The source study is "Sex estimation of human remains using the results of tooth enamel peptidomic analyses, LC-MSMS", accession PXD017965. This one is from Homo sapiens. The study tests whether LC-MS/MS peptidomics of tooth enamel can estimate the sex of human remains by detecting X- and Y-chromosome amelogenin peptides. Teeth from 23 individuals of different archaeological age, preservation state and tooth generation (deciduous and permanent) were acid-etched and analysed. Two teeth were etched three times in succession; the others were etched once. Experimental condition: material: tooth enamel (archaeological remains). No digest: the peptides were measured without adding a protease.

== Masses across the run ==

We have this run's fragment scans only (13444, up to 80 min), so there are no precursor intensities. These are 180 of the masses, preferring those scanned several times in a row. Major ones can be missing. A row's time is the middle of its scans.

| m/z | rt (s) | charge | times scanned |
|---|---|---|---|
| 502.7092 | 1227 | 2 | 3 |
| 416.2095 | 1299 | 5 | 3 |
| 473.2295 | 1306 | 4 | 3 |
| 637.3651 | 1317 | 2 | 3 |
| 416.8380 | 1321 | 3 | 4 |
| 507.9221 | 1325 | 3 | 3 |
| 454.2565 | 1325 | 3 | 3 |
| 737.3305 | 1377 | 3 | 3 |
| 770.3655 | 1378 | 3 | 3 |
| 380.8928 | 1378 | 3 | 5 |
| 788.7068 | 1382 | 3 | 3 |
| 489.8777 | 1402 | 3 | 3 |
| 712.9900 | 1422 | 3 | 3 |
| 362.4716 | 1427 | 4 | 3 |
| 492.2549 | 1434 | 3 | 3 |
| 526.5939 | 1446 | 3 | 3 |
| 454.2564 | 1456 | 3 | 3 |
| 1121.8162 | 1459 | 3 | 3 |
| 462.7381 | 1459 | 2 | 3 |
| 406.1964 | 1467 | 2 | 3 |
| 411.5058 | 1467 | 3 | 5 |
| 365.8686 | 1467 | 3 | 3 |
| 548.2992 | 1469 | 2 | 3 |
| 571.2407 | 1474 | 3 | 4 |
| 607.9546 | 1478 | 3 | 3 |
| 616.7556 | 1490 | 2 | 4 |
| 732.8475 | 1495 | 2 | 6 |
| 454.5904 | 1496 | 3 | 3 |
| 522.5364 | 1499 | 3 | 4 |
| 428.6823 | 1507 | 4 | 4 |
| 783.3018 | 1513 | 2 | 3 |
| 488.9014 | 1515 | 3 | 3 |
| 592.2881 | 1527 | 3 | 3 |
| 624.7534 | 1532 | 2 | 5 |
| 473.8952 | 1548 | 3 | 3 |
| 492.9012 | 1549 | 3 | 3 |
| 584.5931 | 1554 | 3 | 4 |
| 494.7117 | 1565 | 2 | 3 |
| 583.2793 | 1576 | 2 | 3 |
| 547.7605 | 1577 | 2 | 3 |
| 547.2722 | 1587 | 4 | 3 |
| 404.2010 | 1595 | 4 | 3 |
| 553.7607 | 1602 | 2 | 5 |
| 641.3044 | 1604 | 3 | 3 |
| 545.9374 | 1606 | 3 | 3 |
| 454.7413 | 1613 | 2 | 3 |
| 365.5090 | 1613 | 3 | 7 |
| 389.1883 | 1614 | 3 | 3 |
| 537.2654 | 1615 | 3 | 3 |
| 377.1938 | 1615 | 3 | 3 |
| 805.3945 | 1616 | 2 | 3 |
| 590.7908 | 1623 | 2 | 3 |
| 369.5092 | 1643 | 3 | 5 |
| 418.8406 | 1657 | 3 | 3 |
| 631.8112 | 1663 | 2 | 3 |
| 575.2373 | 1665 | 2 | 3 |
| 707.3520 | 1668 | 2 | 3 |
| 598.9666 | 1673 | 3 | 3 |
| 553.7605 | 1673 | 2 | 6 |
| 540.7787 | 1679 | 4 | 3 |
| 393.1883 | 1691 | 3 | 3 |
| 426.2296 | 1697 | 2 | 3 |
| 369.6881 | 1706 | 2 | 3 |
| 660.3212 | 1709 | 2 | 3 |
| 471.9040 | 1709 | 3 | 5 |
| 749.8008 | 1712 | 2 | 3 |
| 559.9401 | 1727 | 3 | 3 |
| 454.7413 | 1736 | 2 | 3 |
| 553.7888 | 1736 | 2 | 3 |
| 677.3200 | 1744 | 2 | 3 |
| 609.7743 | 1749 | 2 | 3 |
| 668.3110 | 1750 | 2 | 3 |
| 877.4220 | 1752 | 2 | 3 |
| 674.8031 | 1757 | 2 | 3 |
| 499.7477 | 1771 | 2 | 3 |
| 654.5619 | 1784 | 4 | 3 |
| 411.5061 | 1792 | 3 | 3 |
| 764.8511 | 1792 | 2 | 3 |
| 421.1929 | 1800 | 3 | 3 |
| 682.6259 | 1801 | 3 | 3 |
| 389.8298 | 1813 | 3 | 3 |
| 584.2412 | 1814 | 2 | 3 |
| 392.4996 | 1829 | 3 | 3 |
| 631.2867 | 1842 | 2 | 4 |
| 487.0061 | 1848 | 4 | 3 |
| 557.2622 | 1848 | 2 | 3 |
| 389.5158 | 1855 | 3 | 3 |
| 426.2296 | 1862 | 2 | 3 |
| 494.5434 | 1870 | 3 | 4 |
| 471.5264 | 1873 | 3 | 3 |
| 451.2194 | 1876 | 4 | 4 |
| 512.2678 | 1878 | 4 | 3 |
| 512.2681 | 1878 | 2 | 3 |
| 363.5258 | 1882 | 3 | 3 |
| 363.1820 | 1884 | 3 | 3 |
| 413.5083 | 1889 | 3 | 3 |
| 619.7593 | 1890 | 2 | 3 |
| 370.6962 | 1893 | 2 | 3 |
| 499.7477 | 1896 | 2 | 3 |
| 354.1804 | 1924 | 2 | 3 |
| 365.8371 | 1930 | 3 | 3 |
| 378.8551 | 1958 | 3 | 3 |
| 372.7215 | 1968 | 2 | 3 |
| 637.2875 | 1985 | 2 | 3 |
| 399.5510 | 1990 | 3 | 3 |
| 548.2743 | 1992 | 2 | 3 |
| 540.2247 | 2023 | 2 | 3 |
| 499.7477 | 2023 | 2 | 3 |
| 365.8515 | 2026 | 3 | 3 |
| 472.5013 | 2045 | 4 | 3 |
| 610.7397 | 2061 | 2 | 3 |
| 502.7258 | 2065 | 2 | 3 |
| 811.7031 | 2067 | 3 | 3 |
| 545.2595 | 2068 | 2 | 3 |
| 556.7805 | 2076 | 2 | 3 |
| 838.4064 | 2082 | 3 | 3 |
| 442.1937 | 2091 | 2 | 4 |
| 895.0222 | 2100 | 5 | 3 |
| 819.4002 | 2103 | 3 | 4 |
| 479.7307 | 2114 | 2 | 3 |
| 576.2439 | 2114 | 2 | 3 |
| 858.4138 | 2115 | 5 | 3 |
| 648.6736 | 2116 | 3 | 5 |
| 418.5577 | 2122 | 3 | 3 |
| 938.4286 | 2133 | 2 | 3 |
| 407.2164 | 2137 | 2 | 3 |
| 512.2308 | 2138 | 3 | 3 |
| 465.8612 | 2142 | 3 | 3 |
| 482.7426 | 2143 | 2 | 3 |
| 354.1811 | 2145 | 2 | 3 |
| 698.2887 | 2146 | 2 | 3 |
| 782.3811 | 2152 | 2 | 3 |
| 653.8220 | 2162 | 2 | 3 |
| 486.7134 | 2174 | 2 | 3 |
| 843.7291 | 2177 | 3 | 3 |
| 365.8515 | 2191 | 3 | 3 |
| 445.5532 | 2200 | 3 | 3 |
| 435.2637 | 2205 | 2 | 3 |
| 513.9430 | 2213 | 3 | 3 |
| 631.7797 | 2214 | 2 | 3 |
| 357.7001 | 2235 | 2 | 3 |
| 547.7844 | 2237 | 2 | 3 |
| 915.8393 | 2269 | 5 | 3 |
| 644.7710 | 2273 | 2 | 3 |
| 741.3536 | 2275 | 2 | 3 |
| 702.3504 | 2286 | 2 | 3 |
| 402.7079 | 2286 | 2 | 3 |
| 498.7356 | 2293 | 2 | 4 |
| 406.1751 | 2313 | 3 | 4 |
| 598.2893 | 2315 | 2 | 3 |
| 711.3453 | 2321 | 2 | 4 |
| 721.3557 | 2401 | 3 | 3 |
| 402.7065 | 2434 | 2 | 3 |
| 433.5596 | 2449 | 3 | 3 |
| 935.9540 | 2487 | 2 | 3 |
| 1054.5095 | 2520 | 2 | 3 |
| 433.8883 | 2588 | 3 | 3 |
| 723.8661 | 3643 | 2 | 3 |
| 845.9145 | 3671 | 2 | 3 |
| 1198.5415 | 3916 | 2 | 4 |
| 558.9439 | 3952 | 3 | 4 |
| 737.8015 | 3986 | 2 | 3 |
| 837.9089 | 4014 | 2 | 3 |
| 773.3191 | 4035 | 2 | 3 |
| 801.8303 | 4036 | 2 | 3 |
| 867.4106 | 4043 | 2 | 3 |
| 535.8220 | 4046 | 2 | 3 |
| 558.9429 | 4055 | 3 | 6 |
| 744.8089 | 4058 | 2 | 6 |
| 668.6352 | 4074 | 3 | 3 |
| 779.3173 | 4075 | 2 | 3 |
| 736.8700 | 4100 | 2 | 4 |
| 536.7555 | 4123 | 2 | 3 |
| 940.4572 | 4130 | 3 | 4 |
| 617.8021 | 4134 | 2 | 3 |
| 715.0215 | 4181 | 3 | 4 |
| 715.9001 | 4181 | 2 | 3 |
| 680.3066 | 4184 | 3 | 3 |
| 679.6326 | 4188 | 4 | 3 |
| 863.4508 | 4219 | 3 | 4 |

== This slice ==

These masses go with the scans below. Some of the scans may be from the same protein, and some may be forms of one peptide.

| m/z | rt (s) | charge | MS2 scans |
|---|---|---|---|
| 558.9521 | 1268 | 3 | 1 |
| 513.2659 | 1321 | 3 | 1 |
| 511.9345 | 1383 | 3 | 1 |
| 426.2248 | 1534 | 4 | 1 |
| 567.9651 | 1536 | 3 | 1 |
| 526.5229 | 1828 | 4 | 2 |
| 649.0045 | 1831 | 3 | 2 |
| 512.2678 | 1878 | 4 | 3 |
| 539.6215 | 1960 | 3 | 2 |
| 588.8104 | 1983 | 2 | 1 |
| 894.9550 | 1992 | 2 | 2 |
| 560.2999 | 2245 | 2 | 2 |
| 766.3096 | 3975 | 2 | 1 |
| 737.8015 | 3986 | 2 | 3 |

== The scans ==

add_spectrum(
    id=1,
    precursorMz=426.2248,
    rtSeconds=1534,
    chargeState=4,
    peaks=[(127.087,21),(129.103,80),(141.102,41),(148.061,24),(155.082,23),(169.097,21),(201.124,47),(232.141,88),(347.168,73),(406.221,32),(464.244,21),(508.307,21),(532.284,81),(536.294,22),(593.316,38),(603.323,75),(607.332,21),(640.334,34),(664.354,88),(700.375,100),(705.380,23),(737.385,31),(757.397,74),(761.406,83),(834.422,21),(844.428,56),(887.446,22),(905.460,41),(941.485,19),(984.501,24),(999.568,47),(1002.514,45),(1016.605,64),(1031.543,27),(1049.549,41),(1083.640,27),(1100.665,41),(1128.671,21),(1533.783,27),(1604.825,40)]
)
Sequence: PAGPRGPAGPSGPAGKDGR - 99%
Fragment annotation: 232.141 (y2), 347.168 (y3), 532.284 (y5), 603.323 (y6), 700.375 (y7), 757.397 (y8), 844.428 (y9), 941.485 (y10), 1533.783 (y17), 1604.825 (y18), 169.097 (b2), 536.294 (b6), 761.406 (b9), 1002.514 (b12), 464.244 (b11-H2O++), 984.501 (b12-H2O), 141.102 (a2), 127.087 (internal-GP-CO), 155.082 (internal-GP)

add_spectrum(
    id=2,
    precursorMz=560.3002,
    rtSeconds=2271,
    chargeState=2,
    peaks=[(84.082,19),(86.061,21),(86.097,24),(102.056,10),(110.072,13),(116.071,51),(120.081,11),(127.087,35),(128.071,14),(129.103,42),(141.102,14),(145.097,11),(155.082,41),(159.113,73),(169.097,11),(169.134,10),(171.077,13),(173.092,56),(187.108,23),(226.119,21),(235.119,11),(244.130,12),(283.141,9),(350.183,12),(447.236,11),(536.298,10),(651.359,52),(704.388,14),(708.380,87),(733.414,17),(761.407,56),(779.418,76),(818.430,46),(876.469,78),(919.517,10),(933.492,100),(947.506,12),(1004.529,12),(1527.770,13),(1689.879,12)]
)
Sequence: SVGPAGPRGPAGP - 99%
Fragment annotation: 116.071 (y1), 173.092 (y2), 651.359 (y7), 708.380 (y8), 933.492 (y11), 187.108 (b2), 244.130 (b3), 779.418 (b9), 876.469 (b10), 947.506 (b11), 1004.529 (b12), 155.082 (y2-H2O), 169.097 (b2-H2O), 226.119 (b3-H2O), 704.388 (b8-H2O), 761.407 (b9-H2O), 159.113 (a2), 919.517 (a11), 283.141 (internal-GPAG), 536.298 (internal-PAGPRG)

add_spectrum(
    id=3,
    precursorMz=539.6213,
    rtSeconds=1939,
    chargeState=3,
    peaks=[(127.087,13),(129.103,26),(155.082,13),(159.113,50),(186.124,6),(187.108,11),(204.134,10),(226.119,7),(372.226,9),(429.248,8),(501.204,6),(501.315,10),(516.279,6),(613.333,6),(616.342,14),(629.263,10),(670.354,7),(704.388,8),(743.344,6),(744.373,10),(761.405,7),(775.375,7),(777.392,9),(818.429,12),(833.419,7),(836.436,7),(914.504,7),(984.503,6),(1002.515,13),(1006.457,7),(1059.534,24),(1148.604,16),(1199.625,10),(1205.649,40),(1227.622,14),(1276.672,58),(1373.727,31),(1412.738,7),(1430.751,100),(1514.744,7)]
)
Relative to scan 2, the neutral mass is about 497.26 Da heavier. The peaks in common include scan 2's b2. Moved by the same mass: that scan's y1 to 613.333 (y7 here), y2 to 670.354 (y8 here), y7 to 1148.604 (y13 here), y8 to 1205.649 (y14 here), y11 to 1430.751 (y17 here).
Sequence: SVGPAGPRGPAGPSGPAGK - 99%
Fragment annotation: 204.134 (y2), 372.226 (y4), 429.248 (y5), 516.279 (y6), 613.333 (y7), 670.354 (y8), 1148.604 (y13), 1205.649 (y14), 1276.672 (y15), 1373.727 (y16), 1430.751 (y17), 187.108 (b2), 129.103 (y1-H2O), 186.124 (y2-H2O), 1412.738 (y17-H2O), 226.119 (b3-H2O), 704.388 (b8-H2O), 761.405 (b9-H2O), 1227.622 (b15-H2O), 159.113 (a2), 127.087 (internal-GP-CO), 155.082 (internal-GP)

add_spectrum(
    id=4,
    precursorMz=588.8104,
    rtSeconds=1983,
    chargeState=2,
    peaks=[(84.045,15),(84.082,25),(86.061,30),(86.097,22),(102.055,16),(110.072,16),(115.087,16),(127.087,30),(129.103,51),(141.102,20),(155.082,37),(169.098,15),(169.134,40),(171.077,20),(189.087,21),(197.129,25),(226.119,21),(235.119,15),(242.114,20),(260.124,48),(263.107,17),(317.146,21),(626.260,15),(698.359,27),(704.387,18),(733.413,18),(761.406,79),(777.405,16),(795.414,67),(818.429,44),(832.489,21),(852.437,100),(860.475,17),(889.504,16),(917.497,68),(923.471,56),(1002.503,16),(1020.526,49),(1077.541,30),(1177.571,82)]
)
Sequence: VGPAGPRGPAGPSG - 99%
Fragment annotation: 260.124 (y3), 317.146 (y4), 698.359 (y8), 795.414 (y9), 852.437 (y10), 923.471 (y11), 1020.526 (y12), 1077.541 (y13), 860.475 (b10), 917.497 (b11), 242.114 (y3-H2O), 777.405 (y9-H2O), 129.103 (a2), 889.504 (a11), 127.087 (internal-GP-CO), 141.102 (internal-PA-CO), 155.082 (internal-GP), 169.098 (internal-PA), 226.119 (internal-GPA)

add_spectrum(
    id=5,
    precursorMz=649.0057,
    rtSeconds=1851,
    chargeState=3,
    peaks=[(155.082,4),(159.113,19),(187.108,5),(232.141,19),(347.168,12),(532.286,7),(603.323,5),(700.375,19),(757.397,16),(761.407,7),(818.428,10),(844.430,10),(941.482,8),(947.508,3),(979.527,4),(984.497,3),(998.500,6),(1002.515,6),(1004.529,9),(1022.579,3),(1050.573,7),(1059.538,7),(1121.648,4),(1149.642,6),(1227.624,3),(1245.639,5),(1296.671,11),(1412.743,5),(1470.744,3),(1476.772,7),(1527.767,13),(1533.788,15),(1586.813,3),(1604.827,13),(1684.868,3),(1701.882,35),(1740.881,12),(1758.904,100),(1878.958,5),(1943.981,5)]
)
Relative to scan 1, this peptide measures about 243.13 Da heavier. The peaks in common include that scan's y5, y6, y7, y8, y9, y10, y17 and y18. Shifted by that mass: scan 1's b9 to 1004.529 (b12 here), b12 to 1245.639 (b15 here).
Sequence: SVGPAGPRGPAGPSGPAGKDGR - 99%
Fragment annotation: 232.141 (y2), 347.168 (y3), 532.286 (y5), 603.323 (y6), 700.375 (y7), 757.397 (y8), 844.430 (y9), 941.482 (y10), 998.500 (y11), 1476.772 (y16), 1533.788 (y17), 1604.827 (y18), 1701.882 (y19), 1758.904 (y20), 187.108 (b2), 947.508 (b11), 1004.529 (b12), 1245.639 (b15), 1470.744 (b18), 1586.813 (y18-H2O), 1684.868 (y19-NH3), 1740.881 (y20-H2O), 761.407 (b9-H2O), 1227.624 (b15-H2O), 159.113 (a2), 155.082 (internal-GP)

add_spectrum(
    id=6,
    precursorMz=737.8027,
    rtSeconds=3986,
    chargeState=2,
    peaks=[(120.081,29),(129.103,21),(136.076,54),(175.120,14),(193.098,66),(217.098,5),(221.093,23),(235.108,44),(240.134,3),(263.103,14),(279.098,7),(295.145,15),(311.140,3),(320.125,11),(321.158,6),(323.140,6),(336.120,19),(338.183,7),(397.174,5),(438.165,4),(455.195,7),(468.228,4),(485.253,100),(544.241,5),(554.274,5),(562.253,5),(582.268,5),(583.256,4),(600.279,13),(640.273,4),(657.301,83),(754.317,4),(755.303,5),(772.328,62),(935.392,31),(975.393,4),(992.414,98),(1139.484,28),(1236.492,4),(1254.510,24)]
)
Sequence: GYDFGYDGDFYR - 99%
Fragment annotation: 175.120 (y1), 338.183 (y2), 485.253 (y3), 600.279 (y4), 657.301 (y5), 772.328 (y6), 935.392 (y7), 992.414 (y8), 1139.484 (y9), 1254.510 (y10), 221.093 (b2), 336.120 (b3), 321.158 (y2-NH3), 468.228 (y3-NH3), 582.268 (y4-H2O), 583.256 (y4-NH3), 640.273 (y5-NH3), 754.317 (y6-H2O), 755.303 (y6-NH3), 975.393 (y8-NH3), 1236.492 (y10-H2O), 193.098 (a2), 235.108 (internal-DF-CO), 263.103 (internal-DF), 279.098 (internal-YD), 311.140 (internal-FY), 320.125 (internal-DFG), 120.081 (imm. F), 136.076 (imm. Y)

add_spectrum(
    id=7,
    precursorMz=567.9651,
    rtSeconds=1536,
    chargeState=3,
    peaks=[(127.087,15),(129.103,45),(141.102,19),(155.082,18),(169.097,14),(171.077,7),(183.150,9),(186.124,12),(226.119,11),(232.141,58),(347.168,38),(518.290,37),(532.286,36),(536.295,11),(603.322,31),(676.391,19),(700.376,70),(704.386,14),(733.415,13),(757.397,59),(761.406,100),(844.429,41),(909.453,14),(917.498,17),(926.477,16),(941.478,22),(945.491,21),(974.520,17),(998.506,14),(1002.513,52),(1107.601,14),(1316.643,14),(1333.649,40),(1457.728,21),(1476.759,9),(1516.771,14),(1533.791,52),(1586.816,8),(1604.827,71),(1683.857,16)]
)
The same neutral mass as scan 1, at another charge and at about the same time. Recurring here: that scan's y5, y6, y7, y8, y9, y10, y17 and y18.
Sequence: PAGPRGPAGPSGPAGKDGR - 99%
Fragment annotation: 232.141 (y2), 347.168 (y3), 532.286 (y5), 603.322 (y6), 700.376 (y7), 757.397 (y8), 844.429 (y9), 941.478 (y10), 998.506 (y11), 1476.759 (y16), 1533.791 (y17), 1604.827 (y18), 169.097 (b2), 226.119 (b3), 536.295 (b6), 704.386 (b8), 761.406 (b9), 945.491 (b11), 1002.513 (b12), 1516.771 (y17-NH3), 1586.816 (y18-H2O), 141.102 (a2), 676.391 (a8), 733.415 (a9), 917.498 (a11), 974.520 (a12), 127.087 (internal-GP-CO), 155.082 (internal-GP), 186.124 (internal-GK)

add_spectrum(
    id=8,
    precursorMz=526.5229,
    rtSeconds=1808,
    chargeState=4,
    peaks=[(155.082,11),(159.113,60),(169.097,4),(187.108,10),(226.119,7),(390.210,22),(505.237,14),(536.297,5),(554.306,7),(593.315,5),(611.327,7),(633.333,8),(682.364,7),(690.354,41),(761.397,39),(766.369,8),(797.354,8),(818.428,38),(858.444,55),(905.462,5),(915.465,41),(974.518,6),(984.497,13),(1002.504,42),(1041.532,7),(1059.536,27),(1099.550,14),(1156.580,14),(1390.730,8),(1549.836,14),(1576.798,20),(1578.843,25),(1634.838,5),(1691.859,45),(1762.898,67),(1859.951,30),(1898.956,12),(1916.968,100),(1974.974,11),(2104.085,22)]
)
Relative to scan 5, this peptide measures about 158.07 Da heavier. Recurring here: that scan's b2. Moved by the same mass: scan 5's y2 to 390.210 (y4 here), y3 to 505.237 (y5 here), y5 to 690.354 (y7 here), y6 to 761.397 (y8 here), y7 to 858.444 (y9 here).
Sequence: SVGPAGPRGPAGPSGPAGKDGRTG - 99%
Fragment annotation: 390.210 (y4), 505.237 (y5), 633.333 (y6), 690.354 (y7), 761.397 (y8), 858.444 (y9), 915.465 (y10), 1002.504 (y11), 1099.550 (y12), 1156.580 (y13), 1634.838 (y18), 1691.859 (y19), 1762.898 (y20), 1859.951 (y21), 1916.968 (y22), 187.108 (b2), 984.497 (y11-H2O), 1898.956 (y22-H2O), 169.097 (b2-H2O), 226.119 (b3-H2O), 159.113 (a2), 155.082 (internal-GP), 536.297 (internal-PAGPRG)

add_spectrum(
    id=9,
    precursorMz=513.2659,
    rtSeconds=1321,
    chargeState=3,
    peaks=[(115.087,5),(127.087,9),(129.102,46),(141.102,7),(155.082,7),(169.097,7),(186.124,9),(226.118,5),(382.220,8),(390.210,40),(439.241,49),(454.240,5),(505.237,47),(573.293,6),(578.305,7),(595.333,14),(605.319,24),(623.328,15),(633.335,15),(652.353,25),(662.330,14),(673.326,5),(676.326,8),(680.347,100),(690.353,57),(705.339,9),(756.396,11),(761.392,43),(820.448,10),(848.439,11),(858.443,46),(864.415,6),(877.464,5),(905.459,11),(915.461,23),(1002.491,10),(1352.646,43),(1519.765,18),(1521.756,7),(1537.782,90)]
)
Against scan 8, the neutral mass is about 565.29 Da lighter. The peaks in common include that scan's y4, y5, y6, y7, y8, y9, y10 and y11.
Sequence: RGPAGPSGPAGKDGRTG - 99%
Fragment annotation: 390.210 (y4), 505.237 (y5), 633.335 (y6), 690.353 (y7), 761.392 (y8), 858.443 (y9), 915.461 (y10), 1002.491 (y11), 382.220 (b4), 439.241 (b5), 623.328 (b7), 680.347 (b8), 848.439 (b10), 905.459 (b11), 673.326 (y7-NH3), 605.319 (b7-H2O), 595.333 (a7), 652.353 (a8), 820.448 (a10), 877.464 (a11), 1537.782 (prec), 127.087 (internal-GP-CO), 141.102 (internal-PA-CO), 155.082 (internal-GP), 169.097 (internal-PA), 186.124 (internal-GK), 226.118 (internal-GPA)

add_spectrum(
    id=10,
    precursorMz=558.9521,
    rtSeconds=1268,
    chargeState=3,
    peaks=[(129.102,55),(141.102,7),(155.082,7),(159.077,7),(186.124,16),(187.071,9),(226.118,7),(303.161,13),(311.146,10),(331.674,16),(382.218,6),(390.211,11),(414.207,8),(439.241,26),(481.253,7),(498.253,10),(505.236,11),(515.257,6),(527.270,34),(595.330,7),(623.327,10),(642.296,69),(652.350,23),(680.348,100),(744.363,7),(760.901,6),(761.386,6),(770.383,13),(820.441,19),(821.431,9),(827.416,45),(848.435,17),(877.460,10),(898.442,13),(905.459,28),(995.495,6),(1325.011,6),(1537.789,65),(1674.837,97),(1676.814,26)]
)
Against scan 9, the neutral mass is about 137.06 Da heavier. Recurring here: scan 9's b4, b5, b7, b8, b10 and b11. Shifted by that mass: scan 9's y4 to 527.270 (y5 here), y5 to 642.296 (y6 here), y6 to 770.383 (y7 here), y7 to 827.416 (y8 here), y8 to 898.442 (y9 here).
Sequence: RGPAGPSGPAGKDGRTGH - 99%
Fragment annotation: 527.270 (y5), 642.296 (y6), 770.383 (y7), 827.416 (y8), 414.207 (y8++), 898.442 (y9), 995.495 (y10), 498.253 (y10++), 382.218 (b4), 439.241 (b5), 623.327 (b7), 680.348 (b8), 848.435 (b10), 905.459 (b11), 303.161 (b7-H2O++), 331.674 (b8-H2O++), 595.330 (a7), 652.350 (a8), 820.441 (a10), 877.460 (a11), 1674.837 (prec), 155.082 (internal-GP), 159.077 (internal-TG), 186.124 (internal-GK), 226.118 (internal-GPA)

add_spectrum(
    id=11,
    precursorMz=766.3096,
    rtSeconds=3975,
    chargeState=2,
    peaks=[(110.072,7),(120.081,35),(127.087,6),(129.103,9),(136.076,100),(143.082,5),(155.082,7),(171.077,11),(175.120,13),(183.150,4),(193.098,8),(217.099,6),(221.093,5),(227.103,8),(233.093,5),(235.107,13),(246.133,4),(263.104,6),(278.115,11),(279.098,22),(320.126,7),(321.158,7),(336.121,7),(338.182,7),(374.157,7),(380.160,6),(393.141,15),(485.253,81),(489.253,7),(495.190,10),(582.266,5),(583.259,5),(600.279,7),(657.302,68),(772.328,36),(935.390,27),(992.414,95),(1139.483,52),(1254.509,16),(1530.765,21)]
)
Relative to scan 6, the neutral mass is about 57.01 Da heavier. Recurring here: that scan's y3, y4, y5, y6, y7, y8, y9 and y10. Shifted by that mass: that scan's b2 to 278.115 (b3 here), b3 to 393.141 (b4 here).
Sequence: GGYDFGYDGDFYR - 99%
Fragment annotation: 175.120 (y1), 338.182 (y2), 485.253 (y3), 600.279 (y4), 657.302 (y5), 772.328 (y6), 935.390 (y7), 992.414 (y8), 1139.483 (y9), 1254.509 (y10), 278.115 (b3), 393.141 (b4), 321.158 (y2-NH3), 582.266 (y4-H2O), 193.098 (internal-GY-CO), 221.093 (internal-GY), 235.107 (internal-DF-CO), 263.104 (internal-DF), 279.098 (internal-YD), 320.126 (internal-DFG), 336.121 (internal-GYD), 120.081 (imm. F), 136.076 (imm. Y)

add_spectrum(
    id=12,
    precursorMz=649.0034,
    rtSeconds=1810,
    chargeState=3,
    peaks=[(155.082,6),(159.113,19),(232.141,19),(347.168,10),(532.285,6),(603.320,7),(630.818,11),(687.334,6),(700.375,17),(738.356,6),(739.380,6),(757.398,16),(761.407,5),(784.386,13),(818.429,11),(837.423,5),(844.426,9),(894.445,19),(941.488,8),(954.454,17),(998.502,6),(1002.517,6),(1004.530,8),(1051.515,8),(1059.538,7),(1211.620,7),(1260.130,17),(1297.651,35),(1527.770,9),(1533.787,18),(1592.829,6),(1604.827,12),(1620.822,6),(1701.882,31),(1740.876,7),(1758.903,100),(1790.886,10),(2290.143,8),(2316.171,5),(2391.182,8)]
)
The same precursor as scan 5. The peaks in common include scan 5's y8, y9, y10, y11, y17, y18, y19 and y20.
Sequence: SVGPAGPRGPAGPSGPAGKDGR - 99%
Fragment annotation: 232.141 (y2), 347.168 (y3), 532.285 (y5), 603.320 (y6), 700.375 (y7), 757.398 (y8), 844.426 (y9), 941.488 (y10), 998.502 (y11), 1533.787 (y17), 1604.827 (y18), 1701.882 (y19), 1758.903 (y20), 1004.530 (b12), 739.380 (y8-H2O), 761.407 (b9-H2O), 159.113 (a2), 155.082 (internal-GP)

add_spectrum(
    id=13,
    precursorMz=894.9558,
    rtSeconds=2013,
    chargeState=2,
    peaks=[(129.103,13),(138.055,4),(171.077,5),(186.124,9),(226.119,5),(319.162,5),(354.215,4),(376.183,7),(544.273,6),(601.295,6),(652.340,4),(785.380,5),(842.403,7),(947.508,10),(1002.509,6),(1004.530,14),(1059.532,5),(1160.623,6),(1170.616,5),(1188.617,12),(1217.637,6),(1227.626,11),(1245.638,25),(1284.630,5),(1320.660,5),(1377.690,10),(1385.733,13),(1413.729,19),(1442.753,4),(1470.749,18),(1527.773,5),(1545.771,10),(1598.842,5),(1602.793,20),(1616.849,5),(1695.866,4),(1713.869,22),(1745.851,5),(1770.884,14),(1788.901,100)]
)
Against scan 12, this peptide measures about 156.09 Da lighter. Shared peaks include scan 12's b12. Shifted by that mass: scan 12's y7 to 544.273 (y6 here), y8 to 601.295 (y7 here), y10 to 785.380 (y9 here), y11 to 842.403 (y10 here), y17 to 1377.690 (y16 here).
Sequence: SVGPAGPRGPAGPSGPAGKDG - 99%
Fragment annotation: 319.162 (y3), 376.183 (y4), 544.273 (y6), 601.295 (y7), 785.380 (y9), 842.403 (y10), 1320.660 (y15), 1377.690 (y16), 1545.771 (y18), 1602.793 (y19), 947.508 (b11), 1004.530 (b12), 1188.617 (b14), 1245.638 (b15), 1413.729 (b17), 1470.749 (b18), 1598.842 (b19), 1713.869 (b20), 1527.773 (y18-H2O), 226.119 (b3-H2O), 1227.626 (b15-H2O), 1695.866 (b20-H2O), 1160.623 (a14), 1217.637 (a15), 1385.733 (a17), 1442.753 (a18), 1788.901 (prec), 186.124 (internal-GK), 354.215 (internal-PAGK)

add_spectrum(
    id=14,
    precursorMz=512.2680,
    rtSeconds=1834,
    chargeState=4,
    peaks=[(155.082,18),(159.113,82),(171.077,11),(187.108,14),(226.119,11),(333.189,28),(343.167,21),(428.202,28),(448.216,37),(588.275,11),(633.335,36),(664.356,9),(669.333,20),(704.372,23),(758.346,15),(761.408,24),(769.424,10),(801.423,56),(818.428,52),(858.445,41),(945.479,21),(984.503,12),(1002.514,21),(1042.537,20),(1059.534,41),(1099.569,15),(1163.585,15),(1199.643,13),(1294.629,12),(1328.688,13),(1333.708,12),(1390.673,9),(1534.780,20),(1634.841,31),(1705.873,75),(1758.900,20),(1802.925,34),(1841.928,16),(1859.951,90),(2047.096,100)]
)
Relative to scan 8, this peptide measures about 57.02 Da lighter. The peaks in common include scan 8's b2. Moved by the same mass: scan 8's y4 to 333.189 (y3 here), y5 to 448.216 (y4 here), y7 to 633.335 (y6 here), y8 to 704.372 (y7 here), y9 to 801.423 (y8 here).
Sequence: SVGPAGPRGPAGPSGPAGKDGRT - 99%
Fragment annotation: 333.189 (y3), 448.216 (y4), 633.335 (y6), 704.372 (y7), 801.423 (y8), 858.445 (y9), 945.479 (y10), 1042.537 (y11), 1634.841 (y18), 1705.873 (y19), 1802.925 (y20), 1859.951 (y21), 187.108 (b2), 1841.928 (y21-H2O), 226.119 (b3-H2O), 761.408 (b9-H2O), 159.113 (a2), 155.082 (internal-GP)

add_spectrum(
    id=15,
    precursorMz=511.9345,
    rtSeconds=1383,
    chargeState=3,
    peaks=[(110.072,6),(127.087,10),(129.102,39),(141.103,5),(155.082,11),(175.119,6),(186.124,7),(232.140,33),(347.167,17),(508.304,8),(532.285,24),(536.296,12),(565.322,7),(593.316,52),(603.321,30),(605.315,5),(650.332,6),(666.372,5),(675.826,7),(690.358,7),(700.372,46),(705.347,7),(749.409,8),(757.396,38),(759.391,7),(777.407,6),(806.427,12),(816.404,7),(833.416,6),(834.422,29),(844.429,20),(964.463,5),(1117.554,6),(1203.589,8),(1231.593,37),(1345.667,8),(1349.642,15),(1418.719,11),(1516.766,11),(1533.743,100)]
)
Compared with scan 1, the neutral mass is about 168.09 Da lighter. The peaks in common include scan 1's y2, y3, y5, y6, y7, y8 and y9. Moved by the same mass: scan 1's b9 to 593.316 (b7 here), b12 to 834.422 (b10 here).
Sequence: GPRGPAGPSGPAGKDGR - 99%
Fragment annotation: 175.119 (y1), 232.140 (y2), 347.167 (y3), 532.285 (y5), 603.321 (y6), 700.372 (y7), 757.396 (y8), 844.429 (y9), 155.082 (b2), 536.296 (b6), 593.316 (b7), 777.407 (b9), 834.422 (b10), 759.391 (b9-H2O), 127.087 (a2), 565.322 (a7), 749.409 (a9), 806.427 (a10), 186.124 (internal-GK)

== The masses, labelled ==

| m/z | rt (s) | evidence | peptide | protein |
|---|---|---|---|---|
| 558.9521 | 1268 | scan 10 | RGPAGPSGPAGKDGRTGH | COL1A2 |
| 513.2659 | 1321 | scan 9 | RGPAGPSGPAGKDGRTG | COL1A2 |
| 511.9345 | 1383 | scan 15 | GPRGPAGPSGPAGKDGR | COL1A2 |
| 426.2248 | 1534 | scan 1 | PAGPRGPAGPSGPAGKDGR | COL1A2 |
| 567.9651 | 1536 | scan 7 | PAGPRGPAGPSGPAGKDGR | COL1A2 |
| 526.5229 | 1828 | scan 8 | SVGPAGPRGPAGPSGPAGKDGRTG | COL1A2 |
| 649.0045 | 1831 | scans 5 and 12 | SVGPAGPRGPAGPSGPAGKDGR | COL1A2 |
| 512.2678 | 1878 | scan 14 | SVGPAGPRGPAGPSGPAGKDGRT | COL1A2 |
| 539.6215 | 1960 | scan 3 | SVGPAGPRGPAGPSGPAGK | COL1A2 |
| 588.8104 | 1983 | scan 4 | VGPAGPRGPAGPSG | COL1A2 |
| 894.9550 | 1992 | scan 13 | SVGPAGPRGPAGPSGPAGKDG | COL1A2 |
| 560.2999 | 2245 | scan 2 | SVGPAGPRGPAGP | COL1A2 |
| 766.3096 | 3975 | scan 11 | GGYDFGYDGDFYR | COL1A2 |
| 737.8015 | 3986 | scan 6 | GYDFGYDGDFYR | COL1A2 |

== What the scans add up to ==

- Scans 1, 2, 3, 4, 5, 6, 7, 8, 9, 10, 11, 12, 13, 14 and 15: 13 peptides of Collagen alpha-2(I) chain (COL1A2, P08123). These scans cover residues 1046-1070 and 1106-1118 of its 1366 residues.